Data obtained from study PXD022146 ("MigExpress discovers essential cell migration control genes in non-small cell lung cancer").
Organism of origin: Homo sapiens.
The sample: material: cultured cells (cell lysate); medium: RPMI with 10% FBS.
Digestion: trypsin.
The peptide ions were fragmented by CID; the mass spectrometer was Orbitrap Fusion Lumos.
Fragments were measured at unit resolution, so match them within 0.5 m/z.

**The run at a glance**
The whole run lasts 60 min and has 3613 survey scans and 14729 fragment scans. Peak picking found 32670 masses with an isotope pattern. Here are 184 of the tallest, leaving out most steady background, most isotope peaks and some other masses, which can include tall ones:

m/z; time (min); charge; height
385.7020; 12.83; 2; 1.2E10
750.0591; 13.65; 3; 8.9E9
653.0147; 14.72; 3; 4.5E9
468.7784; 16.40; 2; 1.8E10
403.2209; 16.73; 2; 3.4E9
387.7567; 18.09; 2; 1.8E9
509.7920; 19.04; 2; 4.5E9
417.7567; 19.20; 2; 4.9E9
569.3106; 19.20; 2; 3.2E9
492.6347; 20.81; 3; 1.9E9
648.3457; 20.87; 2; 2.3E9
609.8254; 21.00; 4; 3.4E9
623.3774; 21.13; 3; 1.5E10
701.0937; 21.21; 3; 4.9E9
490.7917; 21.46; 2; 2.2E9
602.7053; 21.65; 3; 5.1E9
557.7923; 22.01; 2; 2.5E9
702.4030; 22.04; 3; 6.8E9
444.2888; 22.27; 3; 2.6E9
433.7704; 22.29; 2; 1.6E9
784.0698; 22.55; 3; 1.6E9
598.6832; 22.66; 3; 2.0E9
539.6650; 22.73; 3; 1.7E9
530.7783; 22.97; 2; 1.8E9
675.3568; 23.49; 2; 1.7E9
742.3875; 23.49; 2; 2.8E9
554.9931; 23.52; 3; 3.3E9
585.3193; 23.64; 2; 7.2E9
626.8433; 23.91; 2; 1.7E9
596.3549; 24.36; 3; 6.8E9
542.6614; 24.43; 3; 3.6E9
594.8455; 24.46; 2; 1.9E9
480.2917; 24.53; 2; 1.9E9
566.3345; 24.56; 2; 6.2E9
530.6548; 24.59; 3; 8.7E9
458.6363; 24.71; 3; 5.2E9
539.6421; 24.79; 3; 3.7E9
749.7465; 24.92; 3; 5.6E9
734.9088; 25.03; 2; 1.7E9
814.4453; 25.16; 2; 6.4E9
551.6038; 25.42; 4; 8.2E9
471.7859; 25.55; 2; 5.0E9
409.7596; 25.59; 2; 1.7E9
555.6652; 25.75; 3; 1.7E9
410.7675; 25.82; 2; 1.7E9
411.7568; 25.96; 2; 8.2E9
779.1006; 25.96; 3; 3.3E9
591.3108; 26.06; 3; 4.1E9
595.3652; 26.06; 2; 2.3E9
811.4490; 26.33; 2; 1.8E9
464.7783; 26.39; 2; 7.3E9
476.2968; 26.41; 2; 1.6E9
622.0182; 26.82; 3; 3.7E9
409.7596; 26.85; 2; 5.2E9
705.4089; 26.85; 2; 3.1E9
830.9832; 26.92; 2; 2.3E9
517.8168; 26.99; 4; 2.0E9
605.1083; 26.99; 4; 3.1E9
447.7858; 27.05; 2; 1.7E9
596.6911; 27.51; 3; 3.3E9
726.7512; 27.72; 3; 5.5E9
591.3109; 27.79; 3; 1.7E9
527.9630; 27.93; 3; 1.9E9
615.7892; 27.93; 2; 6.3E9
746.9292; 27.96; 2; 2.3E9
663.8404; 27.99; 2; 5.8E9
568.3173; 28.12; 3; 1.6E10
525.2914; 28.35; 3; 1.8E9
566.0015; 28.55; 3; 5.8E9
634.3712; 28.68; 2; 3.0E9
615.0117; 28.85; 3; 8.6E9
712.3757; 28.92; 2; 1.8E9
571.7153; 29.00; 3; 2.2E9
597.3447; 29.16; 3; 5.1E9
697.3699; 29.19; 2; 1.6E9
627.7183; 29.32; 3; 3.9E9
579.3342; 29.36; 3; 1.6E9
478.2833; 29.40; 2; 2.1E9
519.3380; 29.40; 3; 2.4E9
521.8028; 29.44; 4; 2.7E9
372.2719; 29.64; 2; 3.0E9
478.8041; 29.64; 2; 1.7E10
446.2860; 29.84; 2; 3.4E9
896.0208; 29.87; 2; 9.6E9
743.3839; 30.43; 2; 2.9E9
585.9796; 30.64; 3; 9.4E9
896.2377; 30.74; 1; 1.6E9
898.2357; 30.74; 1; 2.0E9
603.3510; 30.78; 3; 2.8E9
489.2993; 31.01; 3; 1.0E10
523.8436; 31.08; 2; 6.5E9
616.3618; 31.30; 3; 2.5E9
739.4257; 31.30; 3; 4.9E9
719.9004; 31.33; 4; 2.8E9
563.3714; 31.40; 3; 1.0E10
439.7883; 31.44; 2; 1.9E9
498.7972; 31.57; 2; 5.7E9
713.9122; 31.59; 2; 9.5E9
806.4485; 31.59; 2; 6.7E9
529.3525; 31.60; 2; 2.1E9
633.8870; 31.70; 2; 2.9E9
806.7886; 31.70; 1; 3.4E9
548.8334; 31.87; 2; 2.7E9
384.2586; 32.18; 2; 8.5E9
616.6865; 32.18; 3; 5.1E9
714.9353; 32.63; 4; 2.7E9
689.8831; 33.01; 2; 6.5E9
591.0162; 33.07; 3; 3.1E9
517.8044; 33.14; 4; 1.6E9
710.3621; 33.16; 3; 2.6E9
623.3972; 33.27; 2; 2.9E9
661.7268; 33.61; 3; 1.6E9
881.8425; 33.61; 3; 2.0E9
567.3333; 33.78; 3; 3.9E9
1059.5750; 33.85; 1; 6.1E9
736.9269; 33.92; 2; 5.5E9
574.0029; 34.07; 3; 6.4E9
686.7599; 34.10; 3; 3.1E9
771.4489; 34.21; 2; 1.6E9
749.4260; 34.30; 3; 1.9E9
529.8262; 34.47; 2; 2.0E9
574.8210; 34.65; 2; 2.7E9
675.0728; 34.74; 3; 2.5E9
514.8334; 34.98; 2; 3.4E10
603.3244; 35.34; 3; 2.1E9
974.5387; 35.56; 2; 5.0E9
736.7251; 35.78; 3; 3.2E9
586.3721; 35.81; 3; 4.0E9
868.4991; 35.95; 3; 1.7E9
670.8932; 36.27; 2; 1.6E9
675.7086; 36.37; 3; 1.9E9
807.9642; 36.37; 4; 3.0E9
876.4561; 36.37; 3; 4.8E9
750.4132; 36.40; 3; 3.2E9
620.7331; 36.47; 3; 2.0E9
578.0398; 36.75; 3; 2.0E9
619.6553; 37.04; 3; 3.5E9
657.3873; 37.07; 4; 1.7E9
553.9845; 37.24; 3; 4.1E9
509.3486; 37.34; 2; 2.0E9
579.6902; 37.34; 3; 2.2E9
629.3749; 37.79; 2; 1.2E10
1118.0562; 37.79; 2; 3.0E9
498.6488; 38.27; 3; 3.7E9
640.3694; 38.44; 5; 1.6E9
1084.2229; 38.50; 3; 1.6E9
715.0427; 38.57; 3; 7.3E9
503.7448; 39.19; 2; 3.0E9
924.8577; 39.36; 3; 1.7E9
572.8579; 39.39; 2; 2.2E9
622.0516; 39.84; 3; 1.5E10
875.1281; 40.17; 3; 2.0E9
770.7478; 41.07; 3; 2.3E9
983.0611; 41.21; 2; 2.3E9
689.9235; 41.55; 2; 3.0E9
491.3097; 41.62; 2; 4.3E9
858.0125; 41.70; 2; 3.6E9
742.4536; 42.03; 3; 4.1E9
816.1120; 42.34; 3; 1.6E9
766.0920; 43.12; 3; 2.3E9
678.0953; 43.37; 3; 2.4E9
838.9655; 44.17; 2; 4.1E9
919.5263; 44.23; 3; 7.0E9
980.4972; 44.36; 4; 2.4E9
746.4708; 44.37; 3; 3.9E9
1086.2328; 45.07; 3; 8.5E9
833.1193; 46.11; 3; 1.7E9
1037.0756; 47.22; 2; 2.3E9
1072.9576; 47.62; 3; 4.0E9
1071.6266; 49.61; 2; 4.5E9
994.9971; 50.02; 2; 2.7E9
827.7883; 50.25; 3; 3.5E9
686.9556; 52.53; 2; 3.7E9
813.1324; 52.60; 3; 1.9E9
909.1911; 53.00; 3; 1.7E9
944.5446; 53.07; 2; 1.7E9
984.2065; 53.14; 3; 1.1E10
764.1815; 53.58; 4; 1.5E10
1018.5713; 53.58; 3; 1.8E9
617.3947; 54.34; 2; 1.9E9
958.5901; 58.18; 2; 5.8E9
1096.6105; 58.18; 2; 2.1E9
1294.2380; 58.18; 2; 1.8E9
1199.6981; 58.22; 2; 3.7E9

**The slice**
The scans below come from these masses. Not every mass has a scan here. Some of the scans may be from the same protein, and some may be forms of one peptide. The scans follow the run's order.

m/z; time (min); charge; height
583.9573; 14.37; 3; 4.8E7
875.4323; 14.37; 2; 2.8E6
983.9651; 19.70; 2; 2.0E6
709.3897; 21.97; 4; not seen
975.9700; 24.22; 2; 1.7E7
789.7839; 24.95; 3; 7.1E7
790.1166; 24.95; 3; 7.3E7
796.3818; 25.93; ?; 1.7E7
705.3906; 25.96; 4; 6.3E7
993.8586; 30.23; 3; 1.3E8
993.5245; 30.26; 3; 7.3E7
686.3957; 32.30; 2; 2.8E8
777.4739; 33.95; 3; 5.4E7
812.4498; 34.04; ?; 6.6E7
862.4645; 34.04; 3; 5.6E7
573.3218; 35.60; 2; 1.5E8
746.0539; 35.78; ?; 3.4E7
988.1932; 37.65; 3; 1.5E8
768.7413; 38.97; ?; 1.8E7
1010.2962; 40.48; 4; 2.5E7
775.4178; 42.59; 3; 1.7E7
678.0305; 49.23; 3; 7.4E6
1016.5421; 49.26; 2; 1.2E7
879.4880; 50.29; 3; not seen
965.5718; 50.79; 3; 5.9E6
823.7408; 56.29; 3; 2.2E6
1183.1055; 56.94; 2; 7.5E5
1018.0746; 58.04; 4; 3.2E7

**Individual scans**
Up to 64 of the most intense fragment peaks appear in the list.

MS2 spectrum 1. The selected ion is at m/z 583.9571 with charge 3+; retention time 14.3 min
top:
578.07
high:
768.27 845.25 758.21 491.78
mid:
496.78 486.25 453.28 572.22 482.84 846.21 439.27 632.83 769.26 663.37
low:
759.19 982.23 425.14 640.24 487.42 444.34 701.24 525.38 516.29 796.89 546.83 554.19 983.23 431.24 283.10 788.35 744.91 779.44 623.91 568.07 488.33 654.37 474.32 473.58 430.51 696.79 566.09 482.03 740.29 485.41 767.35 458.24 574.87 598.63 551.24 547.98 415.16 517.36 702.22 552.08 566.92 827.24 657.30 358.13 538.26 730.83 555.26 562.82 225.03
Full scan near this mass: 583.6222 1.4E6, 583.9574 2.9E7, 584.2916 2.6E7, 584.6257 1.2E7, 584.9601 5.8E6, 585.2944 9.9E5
Potential peptides:
* (+229.16)-QGAPGQHSGFEYSR: 99%
Peak annotations: y_3 (425.14); y_4 (554.19); y_5 (701.24); y_6 (758.21); y_7 (845.25); y_8 (982.23); y_8^2 (491.78); y_11^2 (632.83); y_13^2 (696.79); b_1 (358.13); b_2 (415.16); b_3 (486.25); b_5 (640.24); b_6 (768.27); b_7^2 (453.28); b_8^2 (496.78); b_9^2 (525.38); b_10^2 (598.63); b_11^2 (663.37); b_12^2 (744.91); b_13^2 (788.35); y_8-H2O^2 (482.84); a_3 (458.24); parent-H2O^3 (578.07); b_3 iso1 (487.42); y_4 iso1 (555.26); y_5 iso1 (702.22); y_6 iso1 (759.19); b_6 iso1 (769.26); y_7 iso1 (846.21); y_8 iso1 (983.23)

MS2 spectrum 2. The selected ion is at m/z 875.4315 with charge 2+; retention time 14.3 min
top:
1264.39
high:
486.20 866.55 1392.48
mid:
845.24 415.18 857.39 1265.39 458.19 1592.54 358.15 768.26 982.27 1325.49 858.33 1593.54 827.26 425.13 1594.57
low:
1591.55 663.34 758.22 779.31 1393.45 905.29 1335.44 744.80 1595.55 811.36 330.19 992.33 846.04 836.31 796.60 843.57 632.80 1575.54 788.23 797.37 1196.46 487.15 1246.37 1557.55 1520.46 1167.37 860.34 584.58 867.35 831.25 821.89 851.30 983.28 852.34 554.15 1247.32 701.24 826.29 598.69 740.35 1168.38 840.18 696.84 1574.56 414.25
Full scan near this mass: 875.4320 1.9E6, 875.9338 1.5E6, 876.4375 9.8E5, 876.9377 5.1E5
The same neutral mass as scan 1, in a different charge state and at about the same time. Recurring here: that scan's y_3, y_4, y_5, y_6, y_7, y_8, y_11^2 and y_13^2.
Potential peptides:
* (+229.16)-QGAPGQHSGFEYSR: 99%
Peak annotations: y_3 (425.13); y_4 (554.15); y_5 (701.24); y_6 (758.22); y_7 (845.24); y_8 (982.27); y_10 (1167.37); y_11 (1264.39); y_11^2 (632.80); y_12 (1335.44); y_13 (1392.48); y_13^2 (696.84); b_1 (358.15); b_2 (415.18); b_3 (486.20); b_6 (768.26); b_7 (905.29); b_8 (992.33); b_10 (1196.46); b_10^2 (598.69); b_11 (1325.49); b_11^2 (663.34); b_13 (1575.54); y_7-H2O (827.26); y_11-H2O (1246.37); b_13-H2O (1557.55); b_13-H2O^2 (779.31); a_1 (330.19); a_3 (458.19); parent-H2O^2 (866.55); b_3 iso1 (487.15); y_8 iso1 (983.28); y_10 iso1 (1168.38); y_11 iso1 (1265.39); y_13 iso1 (1393.45)

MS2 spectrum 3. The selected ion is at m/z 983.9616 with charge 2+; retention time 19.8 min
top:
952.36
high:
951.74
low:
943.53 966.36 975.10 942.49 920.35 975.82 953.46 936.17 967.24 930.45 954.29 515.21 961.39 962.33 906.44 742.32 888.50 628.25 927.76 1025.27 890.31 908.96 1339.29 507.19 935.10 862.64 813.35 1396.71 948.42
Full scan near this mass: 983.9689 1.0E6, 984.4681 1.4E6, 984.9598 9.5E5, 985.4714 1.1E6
Potential peptides:
* (+229.16)-GVEINAEAGNM(+15.99)EATC(+57.02)R: 90%
Peak annotations: b_3 (515.21); b_4 (628.25); b_5 (742.32); b_6 (813.35); b_7 (942.49); y_8-H2O (936.17); parent-H2O^2 (975.10); parent-NH3^2 (975.82)

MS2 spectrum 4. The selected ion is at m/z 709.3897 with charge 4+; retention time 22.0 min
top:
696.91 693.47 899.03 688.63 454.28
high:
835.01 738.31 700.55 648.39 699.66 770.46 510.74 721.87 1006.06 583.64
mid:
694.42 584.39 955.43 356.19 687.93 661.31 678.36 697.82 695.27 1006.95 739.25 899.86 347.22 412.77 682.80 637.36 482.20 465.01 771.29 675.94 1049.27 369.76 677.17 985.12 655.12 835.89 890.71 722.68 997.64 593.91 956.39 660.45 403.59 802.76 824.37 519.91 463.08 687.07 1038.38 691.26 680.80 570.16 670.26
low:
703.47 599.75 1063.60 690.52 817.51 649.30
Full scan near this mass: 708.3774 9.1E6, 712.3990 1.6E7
Potential peptides:
* (+229.16)-DHQTITIQEM(+15.99)PEK(+229.16)APAGQLPR: 99%
Peak annotations: y_5 (570.16); y_7 (738.31); y_11^2 (696.91); y_14^2 (899.03); y_15^2 (955.43); y_16^2 (1006.06); b_2 (482.20); b_4^2 (356.19); b_5 (824.37); b_5^2 (412.77); b_7^2 (519.91); b_10^2 (721.87); b_14^2 (1049.27); a_2 (454.28); y_10^2 or b_9^2 (648.39); y_12^2 or b_11^2 (770.46); y_13^2 or b_12^2 (835.01); y_7 iso1 (739.25)

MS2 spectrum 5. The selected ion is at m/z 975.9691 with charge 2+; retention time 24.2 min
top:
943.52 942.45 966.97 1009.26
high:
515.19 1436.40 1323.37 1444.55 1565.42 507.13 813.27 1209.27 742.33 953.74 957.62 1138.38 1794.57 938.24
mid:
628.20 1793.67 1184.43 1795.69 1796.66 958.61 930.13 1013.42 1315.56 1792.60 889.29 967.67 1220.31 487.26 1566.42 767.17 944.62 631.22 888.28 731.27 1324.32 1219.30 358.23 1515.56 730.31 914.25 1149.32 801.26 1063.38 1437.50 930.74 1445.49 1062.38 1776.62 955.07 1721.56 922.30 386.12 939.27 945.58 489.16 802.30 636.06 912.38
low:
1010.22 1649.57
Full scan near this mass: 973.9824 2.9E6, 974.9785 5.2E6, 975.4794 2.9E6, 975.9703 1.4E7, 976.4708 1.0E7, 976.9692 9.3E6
Compared with scan 3, this peptide measures about 15.98 Da lighter. Shared peaks include scan 3's b_3, b_4, b_5, b_6 and b_7.
Potential peptides:
* (+229.16)-GVEINAEAGNMEATC(+57.02)R: 99%
Peak annotations: y_4 (507.13); y_5 (636.06); y_6 (767.17); y_8 (938.24); y_9 (1009.26); y_10 (1138.38); y_11 (1209.27); y_12 (1323.37); y_13 (1436.40); y_14 (1565.42); b_2 (386.12); b_3 (515.19); b_4 (628.20); b_5 (742.33); b_6 (813.27); b_7 (942.45); b_8 (1013.42); b_10 (1184.43); b_11 (1315.56); b_12 (1444.55); b_13 (1515.56); b_15 (1776.62); y_4-H2O (489.16); a_2 (358.23); a_3 (487.26); parent-H2O^2 (966.97); y_8 iso1 (939.27); y_9 iso1 (1010.22); y_12 iso1 (1324.32); y_13 iso1 (1437.50); b_12 iso1 (1445.49); y_14 iso1 (1566.42)

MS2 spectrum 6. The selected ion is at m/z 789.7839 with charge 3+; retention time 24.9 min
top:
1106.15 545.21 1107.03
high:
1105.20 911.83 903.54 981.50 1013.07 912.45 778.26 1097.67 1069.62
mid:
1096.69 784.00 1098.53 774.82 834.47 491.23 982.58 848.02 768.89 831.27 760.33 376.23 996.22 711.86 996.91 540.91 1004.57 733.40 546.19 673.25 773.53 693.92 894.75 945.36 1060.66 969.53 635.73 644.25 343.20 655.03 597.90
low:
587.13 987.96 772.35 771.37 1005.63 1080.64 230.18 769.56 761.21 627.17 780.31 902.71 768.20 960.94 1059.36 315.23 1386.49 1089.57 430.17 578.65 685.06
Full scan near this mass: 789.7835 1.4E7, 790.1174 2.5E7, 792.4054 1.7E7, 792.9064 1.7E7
Potential peptides:
* (+229.16)-LSDQSANNNNVFTK(+229.16)K(+229.16): 99%
Peak annotations: y_1 (376.23); y_2 (733.40); y_3 (834.47); y_4 (981.50); y_4^2 (491.23); y_5 (1080.64); y_5^2 (540.91); y_6^2 (597.90); y_7^2 (655.03); y_8^2 (711.86); y_9^2 (768.89); y_11^2 (848.02); y_12^2 (911.83); y_13^2 (969.53); y_14^2 (1013.07); b_1 (343.20); b_2 (430.17); b_3 (545.21); b_4 (673.25); b_5 (760.33); b_6 (831.27); b_7 (945.36); b_8 (1059.36); b_9^2 (587.13); b_10^2 (644.25); b_11 (1386.49); b_11^2 (693.92); b_14^2 (996.91); a_1 (315.23); b_14-NH3^2 or b_14-H2O^2 (987.96); parent-H2O^3 (784.00); b_3 iso1 (546.19); b_5 iso1 (761.21); y_4 iso1 (982.58)

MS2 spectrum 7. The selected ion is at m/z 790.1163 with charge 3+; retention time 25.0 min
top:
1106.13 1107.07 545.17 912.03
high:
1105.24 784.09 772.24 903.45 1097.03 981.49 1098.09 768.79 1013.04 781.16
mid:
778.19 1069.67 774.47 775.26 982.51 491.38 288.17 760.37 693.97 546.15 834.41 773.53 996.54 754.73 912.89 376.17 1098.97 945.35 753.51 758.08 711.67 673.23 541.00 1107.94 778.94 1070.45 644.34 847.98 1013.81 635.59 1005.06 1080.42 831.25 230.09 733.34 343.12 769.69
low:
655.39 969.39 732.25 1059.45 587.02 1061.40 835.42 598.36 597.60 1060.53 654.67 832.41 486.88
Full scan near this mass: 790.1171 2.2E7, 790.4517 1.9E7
Potential peptides:
* (+229.16)-LSDQSANNNNVFTK(+229.16)K(+229.16) at M+1: 99%
Peak annotations: y_1 (376.17); y_2 (733.34); y_3 (834.41); y_4 (981.49); y_4^2 (491.38); y_5 (1080.42); y_5^2 (541.00); y_7^2 (654.67); y_8^2 (711.67); y_9^2 (768.79); y_11^2 (847.98); y_12^2 (912.03); y_13^2 (969.39); y_14^2 (1013.04); b_1 (343.12); b_3 (545.17); b_4 (673.23); b_5 (760.37); b_6 (831.25); b_7 (945.35); b_8 (1059.45); b_10^2 (644.34); b_11^2 (693.97); b_14^2 (996.54); parent-H2O^3 (784.09); b_3 iso1 (546.15); b_6 iso1 (832.41); y_3 iso1 (835.42); y_4 iso1 (982.51)

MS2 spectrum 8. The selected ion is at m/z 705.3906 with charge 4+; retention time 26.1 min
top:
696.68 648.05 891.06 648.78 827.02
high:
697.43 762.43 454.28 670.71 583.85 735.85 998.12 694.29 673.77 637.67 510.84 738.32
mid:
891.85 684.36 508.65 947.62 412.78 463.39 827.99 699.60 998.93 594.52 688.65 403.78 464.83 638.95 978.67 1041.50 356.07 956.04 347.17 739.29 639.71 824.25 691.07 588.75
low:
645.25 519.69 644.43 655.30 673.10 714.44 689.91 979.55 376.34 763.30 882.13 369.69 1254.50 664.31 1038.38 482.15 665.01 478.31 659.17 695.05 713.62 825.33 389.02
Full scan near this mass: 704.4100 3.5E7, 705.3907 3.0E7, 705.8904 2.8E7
Relative to scan 4, the neutral mass is about 16.00 Da lighter. The peaks in common include scan 4's b_2, b_5, b_5^2, y_7 and y_11^2. Shifted by that mass, divided by the ion's charge: scan 4's b_10^2 to 713.62, b_14^2 to 1041.50, y_14^2 to 891.06, y_15^2 to 947.62, y_16^2 to 998.12.
Potential peptides:
* (+229.16)-DHQTITIQEMPEK(+229.16)APAGQLPR: 99%
Peak annotations: y_7 (738.32); y_7^2 (369.69); y_11^2 (696.68); y_14^2 (891.06); y_14^3 (594.52); y_15^2 (947.62); y_16^2 (998.12); b_2 (482.15); b_5 (824.25); b_5^2 (412.78); b_6^2 (463.39); b_7 (1038.38); b_10^2 (713.62); b_13^3 (670.71); b_14^2 (1041.50); a_2 (454.28); b_8^2 or y_9^2 (583.85); y_10^2 or b_9^2 (648.78); b_4-NH3 or b_14^3 (694.29); y_12^2 or b_11^2 (762.43); y_13^2 or b_12^2 (827.02); y_14-H2O^2 or b_20^3 (882.13); y_7 iso1 (739.29); b_5 iso1 (825.33)

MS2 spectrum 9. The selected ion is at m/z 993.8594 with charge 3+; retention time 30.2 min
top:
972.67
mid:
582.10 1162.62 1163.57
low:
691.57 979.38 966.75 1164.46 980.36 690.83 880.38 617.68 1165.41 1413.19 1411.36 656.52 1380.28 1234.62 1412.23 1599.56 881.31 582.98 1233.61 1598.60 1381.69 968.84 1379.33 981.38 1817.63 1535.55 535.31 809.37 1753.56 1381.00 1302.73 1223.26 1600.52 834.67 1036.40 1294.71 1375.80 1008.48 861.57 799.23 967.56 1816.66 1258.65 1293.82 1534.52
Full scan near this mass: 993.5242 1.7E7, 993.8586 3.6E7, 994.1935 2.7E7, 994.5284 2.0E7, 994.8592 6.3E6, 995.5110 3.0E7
Potential peptides:
* (+229.16)-YAAC(+57.02)NAVGQM(+15.99)ATDFAPGFQK(+229.16)K(+229.16) at M+1: 90%
Peak annotations: y_6 (1162.62); y_6^2 (582.10); y_7 (1233.61); y_8^2 (690.83); b_6 (880.38); b_7 (979.38); b_8 (1036.40); b_10^2 (656.52); b_11^2 (691.57); b_13 (1598.60); b_6 iso1 (881.31); b_7 iso1 (980.36); y_6 iso1 (1163.57); b_13 iso1 (1599.56)

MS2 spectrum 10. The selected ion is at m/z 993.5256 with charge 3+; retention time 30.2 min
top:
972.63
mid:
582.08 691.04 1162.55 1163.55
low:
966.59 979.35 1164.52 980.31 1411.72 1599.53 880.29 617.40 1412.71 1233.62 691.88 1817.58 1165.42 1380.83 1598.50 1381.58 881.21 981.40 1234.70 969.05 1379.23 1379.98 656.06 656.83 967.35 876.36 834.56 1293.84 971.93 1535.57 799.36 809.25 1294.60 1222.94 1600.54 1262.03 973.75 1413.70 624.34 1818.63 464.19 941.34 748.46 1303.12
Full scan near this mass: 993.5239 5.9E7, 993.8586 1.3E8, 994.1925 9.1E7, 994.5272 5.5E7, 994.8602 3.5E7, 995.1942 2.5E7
Potential peptides:
* (+229.16)-YAAC(+57.02)NAVGQM(+15.99)ATDFAPGFQK(+229.16)K(+229.16): 99%
Peak annotations: y_6 (1162.55); y_6^2 (582.08); y_7 (1233.62); y_7^2 (617.40); y_8^2 (691.04); b_6 (880.29); b_7 (979.35); b_6 iso1 (881.21); y_7 iso1 (1234.70)

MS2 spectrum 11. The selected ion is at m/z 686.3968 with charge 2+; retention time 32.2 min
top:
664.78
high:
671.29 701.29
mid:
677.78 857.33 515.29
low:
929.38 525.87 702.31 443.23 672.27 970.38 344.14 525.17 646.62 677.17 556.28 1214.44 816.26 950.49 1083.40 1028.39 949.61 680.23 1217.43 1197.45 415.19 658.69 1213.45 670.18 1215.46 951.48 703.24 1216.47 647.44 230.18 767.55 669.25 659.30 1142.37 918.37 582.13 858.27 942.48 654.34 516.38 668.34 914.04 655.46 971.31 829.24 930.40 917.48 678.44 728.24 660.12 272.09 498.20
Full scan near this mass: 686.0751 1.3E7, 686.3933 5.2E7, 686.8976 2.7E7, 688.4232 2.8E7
Potential peptides:
* (+229.16)-NVLDGELLNR: 99%
Peak annotations: y_4 (515.29); y_6 (701.29); y_7 (816.26); y_8 (929.38); y_9 (1028.39); b_1 (344.14); b_2 (443.23); b_3 (556.28); b_4 (671.29); b_6 (857.33); b_7 (970.38); b_8 (1083.40); b_9 (1197.45); a_2 (415.19); y_4 iso1 (516.38); b_4 iso1 (672.27); y_6 iso1 (702.31); b_6 iso1 (858.27); y_8 iso1 (930.40); b_7 iso1 (971.31)

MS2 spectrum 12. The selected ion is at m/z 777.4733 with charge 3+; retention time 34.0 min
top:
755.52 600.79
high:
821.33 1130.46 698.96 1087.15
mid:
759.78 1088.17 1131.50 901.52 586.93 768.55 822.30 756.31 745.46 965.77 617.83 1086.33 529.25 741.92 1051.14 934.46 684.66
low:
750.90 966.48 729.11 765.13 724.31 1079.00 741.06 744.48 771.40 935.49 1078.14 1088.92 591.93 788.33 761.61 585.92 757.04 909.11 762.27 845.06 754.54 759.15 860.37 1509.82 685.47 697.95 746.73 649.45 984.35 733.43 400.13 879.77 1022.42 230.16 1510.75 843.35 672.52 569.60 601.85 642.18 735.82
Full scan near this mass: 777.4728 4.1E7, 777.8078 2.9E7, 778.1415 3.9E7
Potential peptides:
* (+229.16)-GLEINSK(+229.16)PVLPPINPQR: 99%
Peak annotations: y_6 (724.31); y_7 (821.33); y_8 (934.46); y_10 (1130.46); y_11^2 (744.48); y_12^2 (788.33); y_13^2 (845.06); y_14^2 (901.52); y_16^2 (1022.42); b_3 (529.25); b_4 (642.18); b_6 (843.35); b_7^2 (600.79); b_8^2 (649.45); b_9^2 (698.96); b_10 (1509.82); b_10^2 (755.52); b_13^2 (909.11); b_16^2 (1079.00); y_15^2 or b_14^2 (965.77); parent-H2O^3 (771.40); y_7 iso1 (822.30); y_8 iso1 (935.49); y_10 iso1 (1131.50); b_10 iso1 (1510.75)

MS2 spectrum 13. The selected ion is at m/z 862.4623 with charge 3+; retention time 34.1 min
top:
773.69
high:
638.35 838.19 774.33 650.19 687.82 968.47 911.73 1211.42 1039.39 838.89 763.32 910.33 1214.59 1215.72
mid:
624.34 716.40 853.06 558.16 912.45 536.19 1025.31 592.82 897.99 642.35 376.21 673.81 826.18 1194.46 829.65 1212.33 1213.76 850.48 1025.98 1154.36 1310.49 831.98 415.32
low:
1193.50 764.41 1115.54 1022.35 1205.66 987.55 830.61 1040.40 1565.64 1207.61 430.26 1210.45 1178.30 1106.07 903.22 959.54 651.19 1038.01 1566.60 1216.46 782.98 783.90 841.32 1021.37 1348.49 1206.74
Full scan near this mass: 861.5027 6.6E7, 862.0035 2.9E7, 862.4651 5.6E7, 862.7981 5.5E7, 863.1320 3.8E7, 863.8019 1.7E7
Potential peptides:
* (+229.16)-LK(+229.16)ESAQC(+57.02)VGDEFLNC(+57.02)K(+229.16): 99%
Peak annotations: y_1 (376.21); y_2 (536.19); y_3 (650.19); y_4 (763.32); y_5 (910.33); y_6 (1039.39); y_7 (1154.36); y_8 (1211.42); y_9 (1310.49); b_3^2 (415.32); b_5 (987.55); b_6 (1115.54); b_6^2 (558.16); b_7^2 (638.35); b_8^2 (687.82); b_9^2 (716.40); b_10^2 (773.69); b_11^2 (838.19); b_12^2 (911.73); b_13^2 (968.47); b_14^2 (1025.31); y_6-H2O (1021.37); y_6-NH3 (1022.35); y_8-H2O (1193.50); y_8-NH3 (1194.46); y_3 iso1 (651.19); y_4 iso1 (764.41); y_6 iso1 (1040.40); y_8 iso1 (1212.33)

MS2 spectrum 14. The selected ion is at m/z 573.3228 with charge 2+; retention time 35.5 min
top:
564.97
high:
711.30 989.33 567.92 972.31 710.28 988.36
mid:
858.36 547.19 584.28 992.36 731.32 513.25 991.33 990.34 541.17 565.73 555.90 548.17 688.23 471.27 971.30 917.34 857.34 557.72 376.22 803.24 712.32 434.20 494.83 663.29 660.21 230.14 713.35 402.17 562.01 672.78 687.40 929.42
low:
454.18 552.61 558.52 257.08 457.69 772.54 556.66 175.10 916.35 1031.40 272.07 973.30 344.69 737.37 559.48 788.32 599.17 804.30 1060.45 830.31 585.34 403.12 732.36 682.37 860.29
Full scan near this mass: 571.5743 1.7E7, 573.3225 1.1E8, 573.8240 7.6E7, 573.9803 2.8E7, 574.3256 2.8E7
Potential peptides:
* (+229.16)-GFLYFNR: 70%
* something else: 30%
Peak annotations: y_1 (175.10); y_4 (599.17); b_2 (434.20); b_3 (547.19); b_4 (710.28); b_5 (857.34); b_6 (971.30); y_2-NH3 (272.07); a_4 (682.37)

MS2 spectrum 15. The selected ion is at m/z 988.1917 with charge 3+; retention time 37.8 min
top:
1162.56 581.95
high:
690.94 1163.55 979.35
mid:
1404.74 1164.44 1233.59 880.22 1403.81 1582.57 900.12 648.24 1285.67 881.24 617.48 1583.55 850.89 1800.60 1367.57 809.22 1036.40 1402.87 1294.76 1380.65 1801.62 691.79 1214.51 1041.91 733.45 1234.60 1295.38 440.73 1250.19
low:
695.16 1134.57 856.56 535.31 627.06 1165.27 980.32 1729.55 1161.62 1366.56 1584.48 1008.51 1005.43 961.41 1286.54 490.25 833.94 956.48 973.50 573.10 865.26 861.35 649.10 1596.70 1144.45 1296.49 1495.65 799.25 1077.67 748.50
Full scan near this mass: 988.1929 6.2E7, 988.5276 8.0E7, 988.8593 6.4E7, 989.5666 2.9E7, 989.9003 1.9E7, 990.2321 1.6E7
Relative to scan 10, this peptide measures about 16.00 Da lighter. Recurring here: that scan's b_6, b_7, y_6, y_6^2, y_7, y_7^2 and y_8^2.
Potential peptides:
* (+229.16)-YAAC(+57.02)NAVGQMATDFAPGFQK(+229.16)K(+229.16): 99%
Peak annotations: y_2 (733.45); y_3 (861.35); y_4 (1008.51); y_6 (1162.56); y_6^2 (581.95); y_7 (1233.59); y_7^2 (617.48); y_8 (1380.65); y_8^2 (690.94); y_9 (1495.65); y_9^2 (748.50); y_10 (1596.70); y_12^2 (900.12); y_15^2 (1041.91); y_16^2 (1077.67); y_17^2 (1134.57); y_18^2 (1214.51); y_19^2 (1250.19); y_19^3 (833.94); y_20^2 (1285.67); b_4 (695.16); b_5 (809.22); b_6 (880.22); b_6^2 (440.73); b_7 (979.35); b_7^2 (490.25); b_8 (1036.40); b_10 (1295.38); b_10^2 (648.24); b_11 (1366.56); b_13 (1582.57); b_14 (1729.55); b_14^2 (865.26); b_15 (1800.60); b_7-H2O (961.41); b_6 iso1 (881.24); b_7 iso1 (980.32); y_6 iso1 (1163.55); y_7 iso1 (1234.60); b_10 iso1 (1296.49); b_13 iso1 (1583.55); b_15 iso1 (1801.62)

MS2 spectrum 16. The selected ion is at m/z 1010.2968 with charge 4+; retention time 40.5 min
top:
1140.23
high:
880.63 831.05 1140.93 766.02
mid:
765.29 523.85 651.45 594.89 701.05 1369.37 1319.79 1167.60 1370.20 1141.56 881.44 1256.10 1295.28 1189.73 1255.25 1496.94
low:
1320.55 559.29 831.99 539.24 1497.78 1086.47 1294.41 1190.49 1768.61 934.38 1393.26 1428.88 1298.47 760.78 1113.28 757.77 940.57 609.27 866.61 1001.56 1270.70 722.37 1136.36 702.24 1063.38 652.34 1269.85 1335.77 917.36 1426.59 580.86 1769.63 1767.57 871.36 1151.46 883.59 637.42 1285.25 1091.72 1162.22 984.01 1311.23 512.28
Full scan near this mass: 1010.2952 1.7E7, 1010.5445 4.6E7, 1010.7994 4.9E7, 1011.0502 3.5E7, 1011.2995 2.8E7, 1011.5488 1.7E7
Potential peptides:
* (+229.16)-SLK(+229.16)SGDAAIVEMVPGK(+229.16)PMC(+57.02)VESFSQYPPLGR: 99%
Peak annotations: y_5 (539.24); y_8 (917.36); y_10 (1151.46); y_16^2 (1063.38); y_17^2 (1091.72); y_18^2 (1140.23); y_19^2 (1189.73); y_20^2 (1255.25); y_21^2 (1319.79); y_22^2 (1369.37); y_25^2 (1496.94); b_6^2 (523.85); b_7^2 (559.29); b_8^2 (594.89); b_9^2 (651.45); b_10^2 (701.05); b_11^2 (765.29); b_12^2 (831.05); b_13^2 (880.63); b_16^2 (1136.36); b_26^3 (1167.60)

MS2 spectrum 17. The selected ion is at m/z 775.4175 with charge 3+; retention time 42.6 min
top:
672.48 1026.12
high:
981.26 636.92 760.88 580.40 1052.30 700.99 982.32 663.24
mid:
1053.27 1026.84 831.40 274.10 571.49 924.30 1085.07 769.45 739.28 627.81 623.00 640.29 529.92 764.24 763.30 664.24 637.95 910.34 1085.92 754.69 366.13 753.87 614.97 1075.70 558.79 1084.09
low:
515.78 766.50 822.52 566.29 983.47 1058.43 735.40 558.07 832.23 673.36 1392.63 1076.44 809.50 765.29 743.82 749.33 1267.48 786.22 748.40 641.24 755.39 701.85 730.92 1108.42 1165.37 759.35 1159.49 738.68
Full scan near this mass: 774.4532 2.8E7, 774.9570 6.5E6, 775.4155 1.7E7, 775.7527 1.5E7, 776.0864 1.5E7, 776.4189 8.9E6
Potential peptides:
* (+229.16)-MVRDTLLTLAGC(+57.02)TPYEVR: 99%
Peak annotations: y_2 (274.10); y_4 (566.29); y_5 (663.24); y_6 (764.24); y_7 (924.30); y_8 (981.26); y_9 (1052.30); y_10 (1165.37); b_4^2 (366.13); b_7 (1058.43); b_7^2 (529.92); b_8 (1159.49); b_8^2 (580.40); b_9^2 (636.92); b_10^2 (672.48); b_11^2 (700.99); b_13^2 (831.40); b_16^2 (1026.12); b_17^2 (1075.70); b_9-H2O^2 (627.81); b_13-H2O^2 (822.52); parent-H2O^3 (769.45); y_5 iso1 (664.24); y_6 iso1 (765.29); y_8 iso1 (982.32); y_9 iso1 (1053.27)

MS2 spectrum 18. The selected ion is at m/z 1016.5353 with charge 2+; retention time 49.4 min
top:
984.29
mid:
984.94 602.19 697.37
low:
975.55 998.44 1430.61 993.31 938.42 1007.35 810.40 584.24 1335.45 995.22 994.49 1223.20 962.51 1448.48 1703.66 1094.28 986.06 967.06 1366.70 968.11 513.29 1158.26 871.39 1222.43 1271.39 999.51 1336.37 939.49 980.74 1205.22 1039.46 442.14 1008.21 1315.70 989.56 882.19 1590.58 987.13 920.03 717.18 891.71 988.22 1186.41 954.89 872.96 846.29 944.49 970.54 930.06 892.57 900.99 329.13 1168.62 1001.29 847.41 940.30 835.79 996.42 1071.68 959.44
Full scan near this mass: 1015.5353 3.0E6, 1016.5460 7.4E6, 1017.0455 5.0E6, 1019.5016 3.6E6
Potential peptides:
* (+229.16)-VIAALLQTM(+15.99)EDQGNQR: 90%
Peak annotations: y_5 (602.19); y_6 (717.18); y_7 (846.29); y_8 (993.31); y_9 (1094.28); y_10 (1222.43); y_11 (1335.45); y_12 (1448.48); y_14 (1590.58); y_15 (1703.66); b_1 (329.13); b_2 (442.14); b_3 (513.29); b_4 (584.24); b_5 (697.37); b_6 (810.40); b_7 (938.42); b_8 (1039.46); b_10 (1315.70); b_11 (1430.61); b_9-H2O (1168.62); parent-H2O^2 (1007.35); b_7 iso1 (939.49); y_11 iso1 (1336.37)

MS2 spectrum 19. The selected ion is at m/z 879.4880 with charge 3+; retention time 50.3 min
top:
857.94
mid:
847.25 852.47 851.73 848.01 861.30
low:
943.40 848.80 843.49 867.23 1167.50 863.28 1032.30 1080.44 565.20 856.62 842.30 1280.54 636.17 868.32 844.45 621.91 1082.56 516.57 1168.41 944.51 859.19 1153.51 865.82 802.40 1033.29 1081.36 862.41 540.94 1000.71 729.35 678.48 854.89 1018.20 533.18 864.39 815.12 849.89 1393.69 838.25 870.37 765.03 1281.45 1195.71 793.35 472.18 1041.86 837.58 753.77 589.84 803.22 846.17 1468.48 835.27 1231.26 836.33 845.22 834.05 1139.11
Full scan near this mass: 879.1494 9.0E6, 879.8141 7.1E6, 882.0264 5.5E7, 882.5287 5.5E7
Potential peptides:
* (+229.16)-M(+15.99)QMPQGNPLLLSHTLQELLAR at M+1: 60%
* (+229.16)-MQM(+15.99)PQGNPLLLSHTLQELLAR at M+1: 40%
Too few site-determining ions to place the modification firmly.
Peak annotations (top candidate): y_4 (472.18); y_6 (729.35); y_7 (842.30); y_8 (943.40); y_9 (1080.44); y_10 (1167.50); y_11 (1280.54); y_12 (1393.69); y_14^2 (802.40); b_3 (636.17); b_5 (861.30); b_7 (1032.30); b_13^2 (847.25); b_17^2 (1082.56); b_5 iso1 (862.41); y_8 iso1 (944.51); b_7 iso1 (1033.29); y_9 iso1 (1081.36); y_10 iso1 (1168.41); y_11 iso1 (1281.45)

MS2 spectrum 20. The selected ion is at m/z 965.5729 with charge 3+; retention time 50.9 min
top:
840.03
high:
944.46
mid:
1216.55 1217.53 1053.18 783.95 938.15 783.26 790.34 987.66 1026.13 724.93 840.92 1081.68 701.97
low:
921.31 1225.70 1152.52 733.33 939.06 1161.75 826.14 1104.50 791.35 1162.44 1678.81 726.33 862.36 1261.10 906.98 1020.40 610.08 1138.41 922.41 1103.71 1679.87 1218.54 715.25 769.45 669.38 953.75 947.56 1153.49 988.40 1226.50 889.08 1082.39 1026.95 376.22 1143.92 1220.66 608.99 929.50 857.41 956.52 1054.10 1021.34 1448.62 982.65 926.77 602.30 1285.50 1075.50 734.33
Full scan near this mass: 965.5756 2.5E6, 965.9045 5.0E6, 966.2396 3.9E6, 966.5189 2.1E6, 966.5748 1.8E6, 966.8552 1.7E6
Potential peptides:
* (+229.16)-ILGK(+229.16)EFQQYLPVVMGPLM(+15.99)K(+229.16): 99%
Peak annotations: y_1 (376.22); y_4 (733.33); y_5 (790.34); y_6 (921.31); y_7 (1020.40); y_9 (1216.55); y_9^2 (608.99); b_8^2 (701.97); b_9^2 (783.95); b_10 (1678.81); b_10^2 (840.03); b_12^2 (938.15); b_13^2 (987.66); b_14^2 (1053.18); b_15^2 (1081.68); y_4-H2O (715.25); y_4 iso1 (734.33); y_5 iso1 (791.35); y_6 iso1 (922.41); y_7 iso1 (1021.34); y_9 iso1 (1217.53); b_10 iso1 (1679.87)

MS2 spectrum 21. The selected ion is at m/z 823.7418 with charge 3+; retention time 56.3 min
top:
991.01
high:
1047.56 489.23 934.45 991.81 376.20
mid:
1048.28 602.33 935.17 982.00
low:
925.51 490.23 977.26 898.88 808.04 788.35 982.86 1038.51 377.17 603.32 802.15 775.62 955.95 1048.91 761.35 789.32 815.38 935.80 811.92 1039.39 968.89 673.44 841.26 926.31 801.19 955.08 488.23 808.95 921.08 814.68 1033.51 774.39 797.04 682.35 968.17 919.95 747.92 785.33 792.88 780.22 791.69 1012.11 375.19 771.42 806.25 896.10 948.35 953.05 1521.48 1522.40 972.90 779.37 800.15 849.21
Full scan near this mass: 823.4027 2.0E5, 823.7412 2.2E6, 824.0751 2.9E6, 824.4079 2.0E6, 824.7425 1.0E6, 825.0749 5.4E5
Potential peptides:
* GPEYLTQMWHFMC(+57.02)DALIK(+229.16): 99%
Peak annotations: y_1 (376.20); y_2 (489.23); y_3 (602.33); y_4 (673.44); y_5 (788.35); y_9^2 (682.35); y_10^2 (775.62); b_14^2 (898.88); b_15^2 (934.45); b_16^2 (991.01); b_17^2 (1047.56); b_15-H2O^2 (925.51); b_16-H2O^2 (982.00); b_17-H2O^2 (1038.51); y_1 iso1 (377.17); y_2 iso1 (490.23); y_3 iso1 (603.32)

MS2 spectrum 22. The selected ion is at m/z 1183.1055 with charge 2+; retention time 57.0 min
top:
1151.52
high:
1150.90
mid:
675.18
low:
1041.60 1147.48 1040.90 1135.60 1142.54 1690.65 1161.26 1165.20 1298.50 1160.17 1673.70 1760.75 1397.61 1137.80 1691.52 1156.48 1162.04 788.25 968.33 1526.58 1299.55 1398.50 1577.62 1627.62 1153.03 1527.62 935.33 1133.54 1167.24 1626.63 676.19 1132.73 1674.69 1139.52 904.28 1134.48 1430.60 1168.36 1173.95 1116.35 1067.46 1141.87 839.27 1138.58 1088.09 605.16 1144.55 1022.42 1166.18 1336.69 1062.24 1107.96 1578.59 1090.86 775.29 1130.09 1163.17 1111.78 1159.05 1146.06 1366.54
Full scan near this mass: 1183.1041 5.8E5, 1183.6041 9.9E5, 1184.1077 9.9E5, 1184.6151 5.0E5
Potential peptides:
* (+229.16)-SAATDIFSYLVEFSPSM(+15.99)VR: 90%
Peak annotations: y_5 (605.16); y_7 (839.27); y_8 (968.33); y_9 (1067.46); y_12 (1430.60); y_13 (1577.62); y_14 (1690.65); b_5 (675.18); b_6 (788.25); b_7 (935.33); b_8 (1022.42); b_10 (1298.50); b_11 (1397.61); b_12 (1526.58); b_14 (1760.75); parent-H2O^2 (1173.95); b_5 iso1 (676.19); b_10 iso1 (1299.55); b_11 iso1 (1398.50); b_12 iso1 (1527.62); y_13 iso1 (1578.59); y_14 iso1 (1691.52)

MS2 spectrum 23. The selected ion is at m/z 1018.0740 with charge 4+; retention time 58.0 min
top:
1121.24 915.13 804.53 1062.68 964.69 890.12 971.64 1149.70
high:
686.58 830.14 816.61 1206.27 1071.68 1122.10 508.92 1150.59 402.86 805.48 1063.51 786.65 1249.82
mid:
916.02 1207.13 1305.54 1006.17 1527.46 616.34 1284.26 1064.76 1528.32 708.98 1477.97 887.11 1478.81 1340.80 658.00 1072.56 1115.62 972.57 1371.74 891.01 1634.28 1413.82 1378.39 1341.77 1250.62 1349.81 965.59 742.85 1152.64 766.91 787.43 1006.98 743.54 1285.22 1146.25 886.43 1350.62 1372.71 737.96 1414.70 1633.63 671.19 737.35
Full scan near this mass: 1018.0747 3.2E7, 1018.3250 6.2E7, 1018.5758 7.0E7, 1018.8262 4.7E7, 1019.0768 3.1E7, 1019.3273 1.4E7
Potential peptides:
* (+229.16)-ASLDRPFTNLESAFYSIVGLSSLGAQVPDAK(+229.16)K(+229.16): 99%
Peak annotations: y_3 (804.53); y_3^2 (402.86); y_6 (1115.62); y_8^2 (658.00); y_9 (1371.74); y_9^2 (686.58); y_12^2 (830.14); y_14^2 (915.13); y_15^2 (964.69); y_18^2 (1146.25); b_4 (616.34); b_11^2 (737.35); b_13^2 (816.61); b_14^2 (890.12); b_15^2 (971.64); b_17^2 (1071.68); b_18^2 (1121.24); b_19^2 (1149.70); b_20^2 (1206.27); b_21^2 (1249.82); b_23^2 (1349.81); b_24^2 (1378.39); b_25^2 (1413.82); b_26^2 (1477.97); b_29^2 (1633.63); b_16-H2O^2 (1006.17); b_17-H2O^2 (1062.68); b_22-H2O^2 (1284.26); b_23-H2O^2 (1340.80); b_7^2 or y_5^2 (508.92); y_3-H2O or y_11^2 (786.65); y_25^2 or b_27^2 (1527.46); y_3 iso1 (805.48); y_9 iso1 (1372.71)

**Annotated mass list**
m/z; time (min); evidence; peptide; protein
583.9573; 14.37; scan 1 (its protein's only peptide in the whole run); (+229.16)-QGAPGQHSGFEYSR; CTH (rests on one peptide)
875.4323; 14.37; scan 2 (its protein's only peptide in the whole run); (+229.16)-QGAPGQHSGFEYSR; CTH (rests on one peptide)
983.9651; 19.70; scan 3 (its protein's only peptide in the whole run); (+229.16)-GVEINAEAGNM(+15.99)EATC(+57.02)R; SGCD (rests on one peptide)
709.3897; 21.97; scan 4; (+229.16)-DHQTITIQEM(+15.99)PEK(+229.16)APAGQLPR; MCM3
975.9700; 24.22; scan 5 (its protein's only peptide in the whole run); (+229.16)-GVEINAEAGNMEATC(+57.02)R; SGCD (rests on one peptide)
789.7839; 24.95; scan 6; (+229.16)-LSDQSANNNNVFTK(+229.16)K(+229.16); TAX1BP1
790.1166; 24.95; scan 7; (+229.16)-LSDQSANNNNVFTK(+229.16)K(+229.16) at M+1; TAX1BP1
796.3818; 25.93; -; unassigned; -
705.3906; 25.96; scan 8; (+229.16)-DHQTITIQEMPEK(+229.16)APAGQLPR; MCM3
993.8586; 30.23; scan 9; (+229.16)-YAAC(+57.02)NAVGQM(+15.99)ATDFAPGFQK(+229.16)K(+229.16) at M+1; IPO5
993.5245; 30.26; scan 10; (+229.16)-YAAC(+57.02)NAVGQM(+15.99)ATDFAPGFQK(+229.16)K(+229.16); IPO5
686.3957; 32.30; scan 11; (+229.16)-NVLDGELLNR; CPSF1
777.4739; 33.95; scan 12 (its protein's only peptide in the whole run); (+229.16)-GLEINSK(+229.16)PVLPPINPQR; SUFU (rests on one peptide)
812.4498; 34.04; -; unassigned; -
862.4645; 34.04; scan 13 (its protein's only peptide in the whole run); (+229.16)-LK(+229.16)ESAQC(+57.02)VGDEFLNC(+57.02)K(+229.16); SNX8 (rests on one peptide)
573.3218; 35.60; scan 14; (+229.16)-GFLYFNR (uncertain); CPSF1, if the peptide is right
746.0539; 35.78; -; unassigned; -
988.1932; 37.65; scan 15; (+229.16)-YAAC(+57.02)NAVGQMATDFAPGFQK(+229.16)K(+229.16); IPO5
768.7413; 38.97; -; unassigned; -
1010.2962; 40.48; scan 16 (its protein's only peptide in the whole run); (+229.16)-SLK(+229.16)SGDAAIVEMVPGK(+229.16)PMC(+57.02)VESFSQYPPLGR; EEF1A2 (rests on one peptide)
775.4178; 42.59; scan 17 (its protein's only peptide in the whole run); (+229.16)-MVRDTLLTLAGC(+57.02)TPYEVR; IRF2BPL (rests on one peptide)
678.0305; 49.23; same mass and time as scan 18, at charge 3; (+229.16)-VIAALLQTM(+15.99)EDQGNQR; IPO5
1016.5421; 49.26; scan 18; (+229.16)-VIAALLQTM(+15.99)EDQGNQR; IPO5
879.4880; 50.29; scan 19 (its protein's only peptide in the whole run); (+229.16)-M(+15.99)QMPQGNPLLLSHTLQELLAR at M+1 (site uncertain); SNX8 (rests on one peptide)
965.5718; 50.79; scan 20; (+229.16)-ILGK(+229.16)EFQQYLPVVMGPLM(+15.99)K(+229.16); IPO5
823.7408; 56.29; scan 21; GPEYLTQMWHFMC(+57.02)DALIK(+229.16); IPO5
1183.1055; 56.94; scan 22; (+229.16)-SAATDIFSYLVEFSPSM(+15.99)VR; PPP4R3B
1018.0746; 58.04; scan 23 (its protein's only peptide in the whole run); (+229.16)-ASLDRPFTNLESAFYSIVGLSSLGAQVPDAK(+229.16)K(+229.16); RPN2 (rests on one peptide)

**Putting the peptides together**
- Scans 9, 10, 15, 18, 20 and 21: 4 peptides of Importin-5 (IPO5, O00410). These scans cover residues 417-437, 442-457, 614-632 and 738-755 of its 1097 residues.
- Scans 13 and 19: 2 peptides of Sorting nexin-8 (SNX8, Q9Y5X2). These scans cover residues 54-74 and 186-201 of its 465 residues.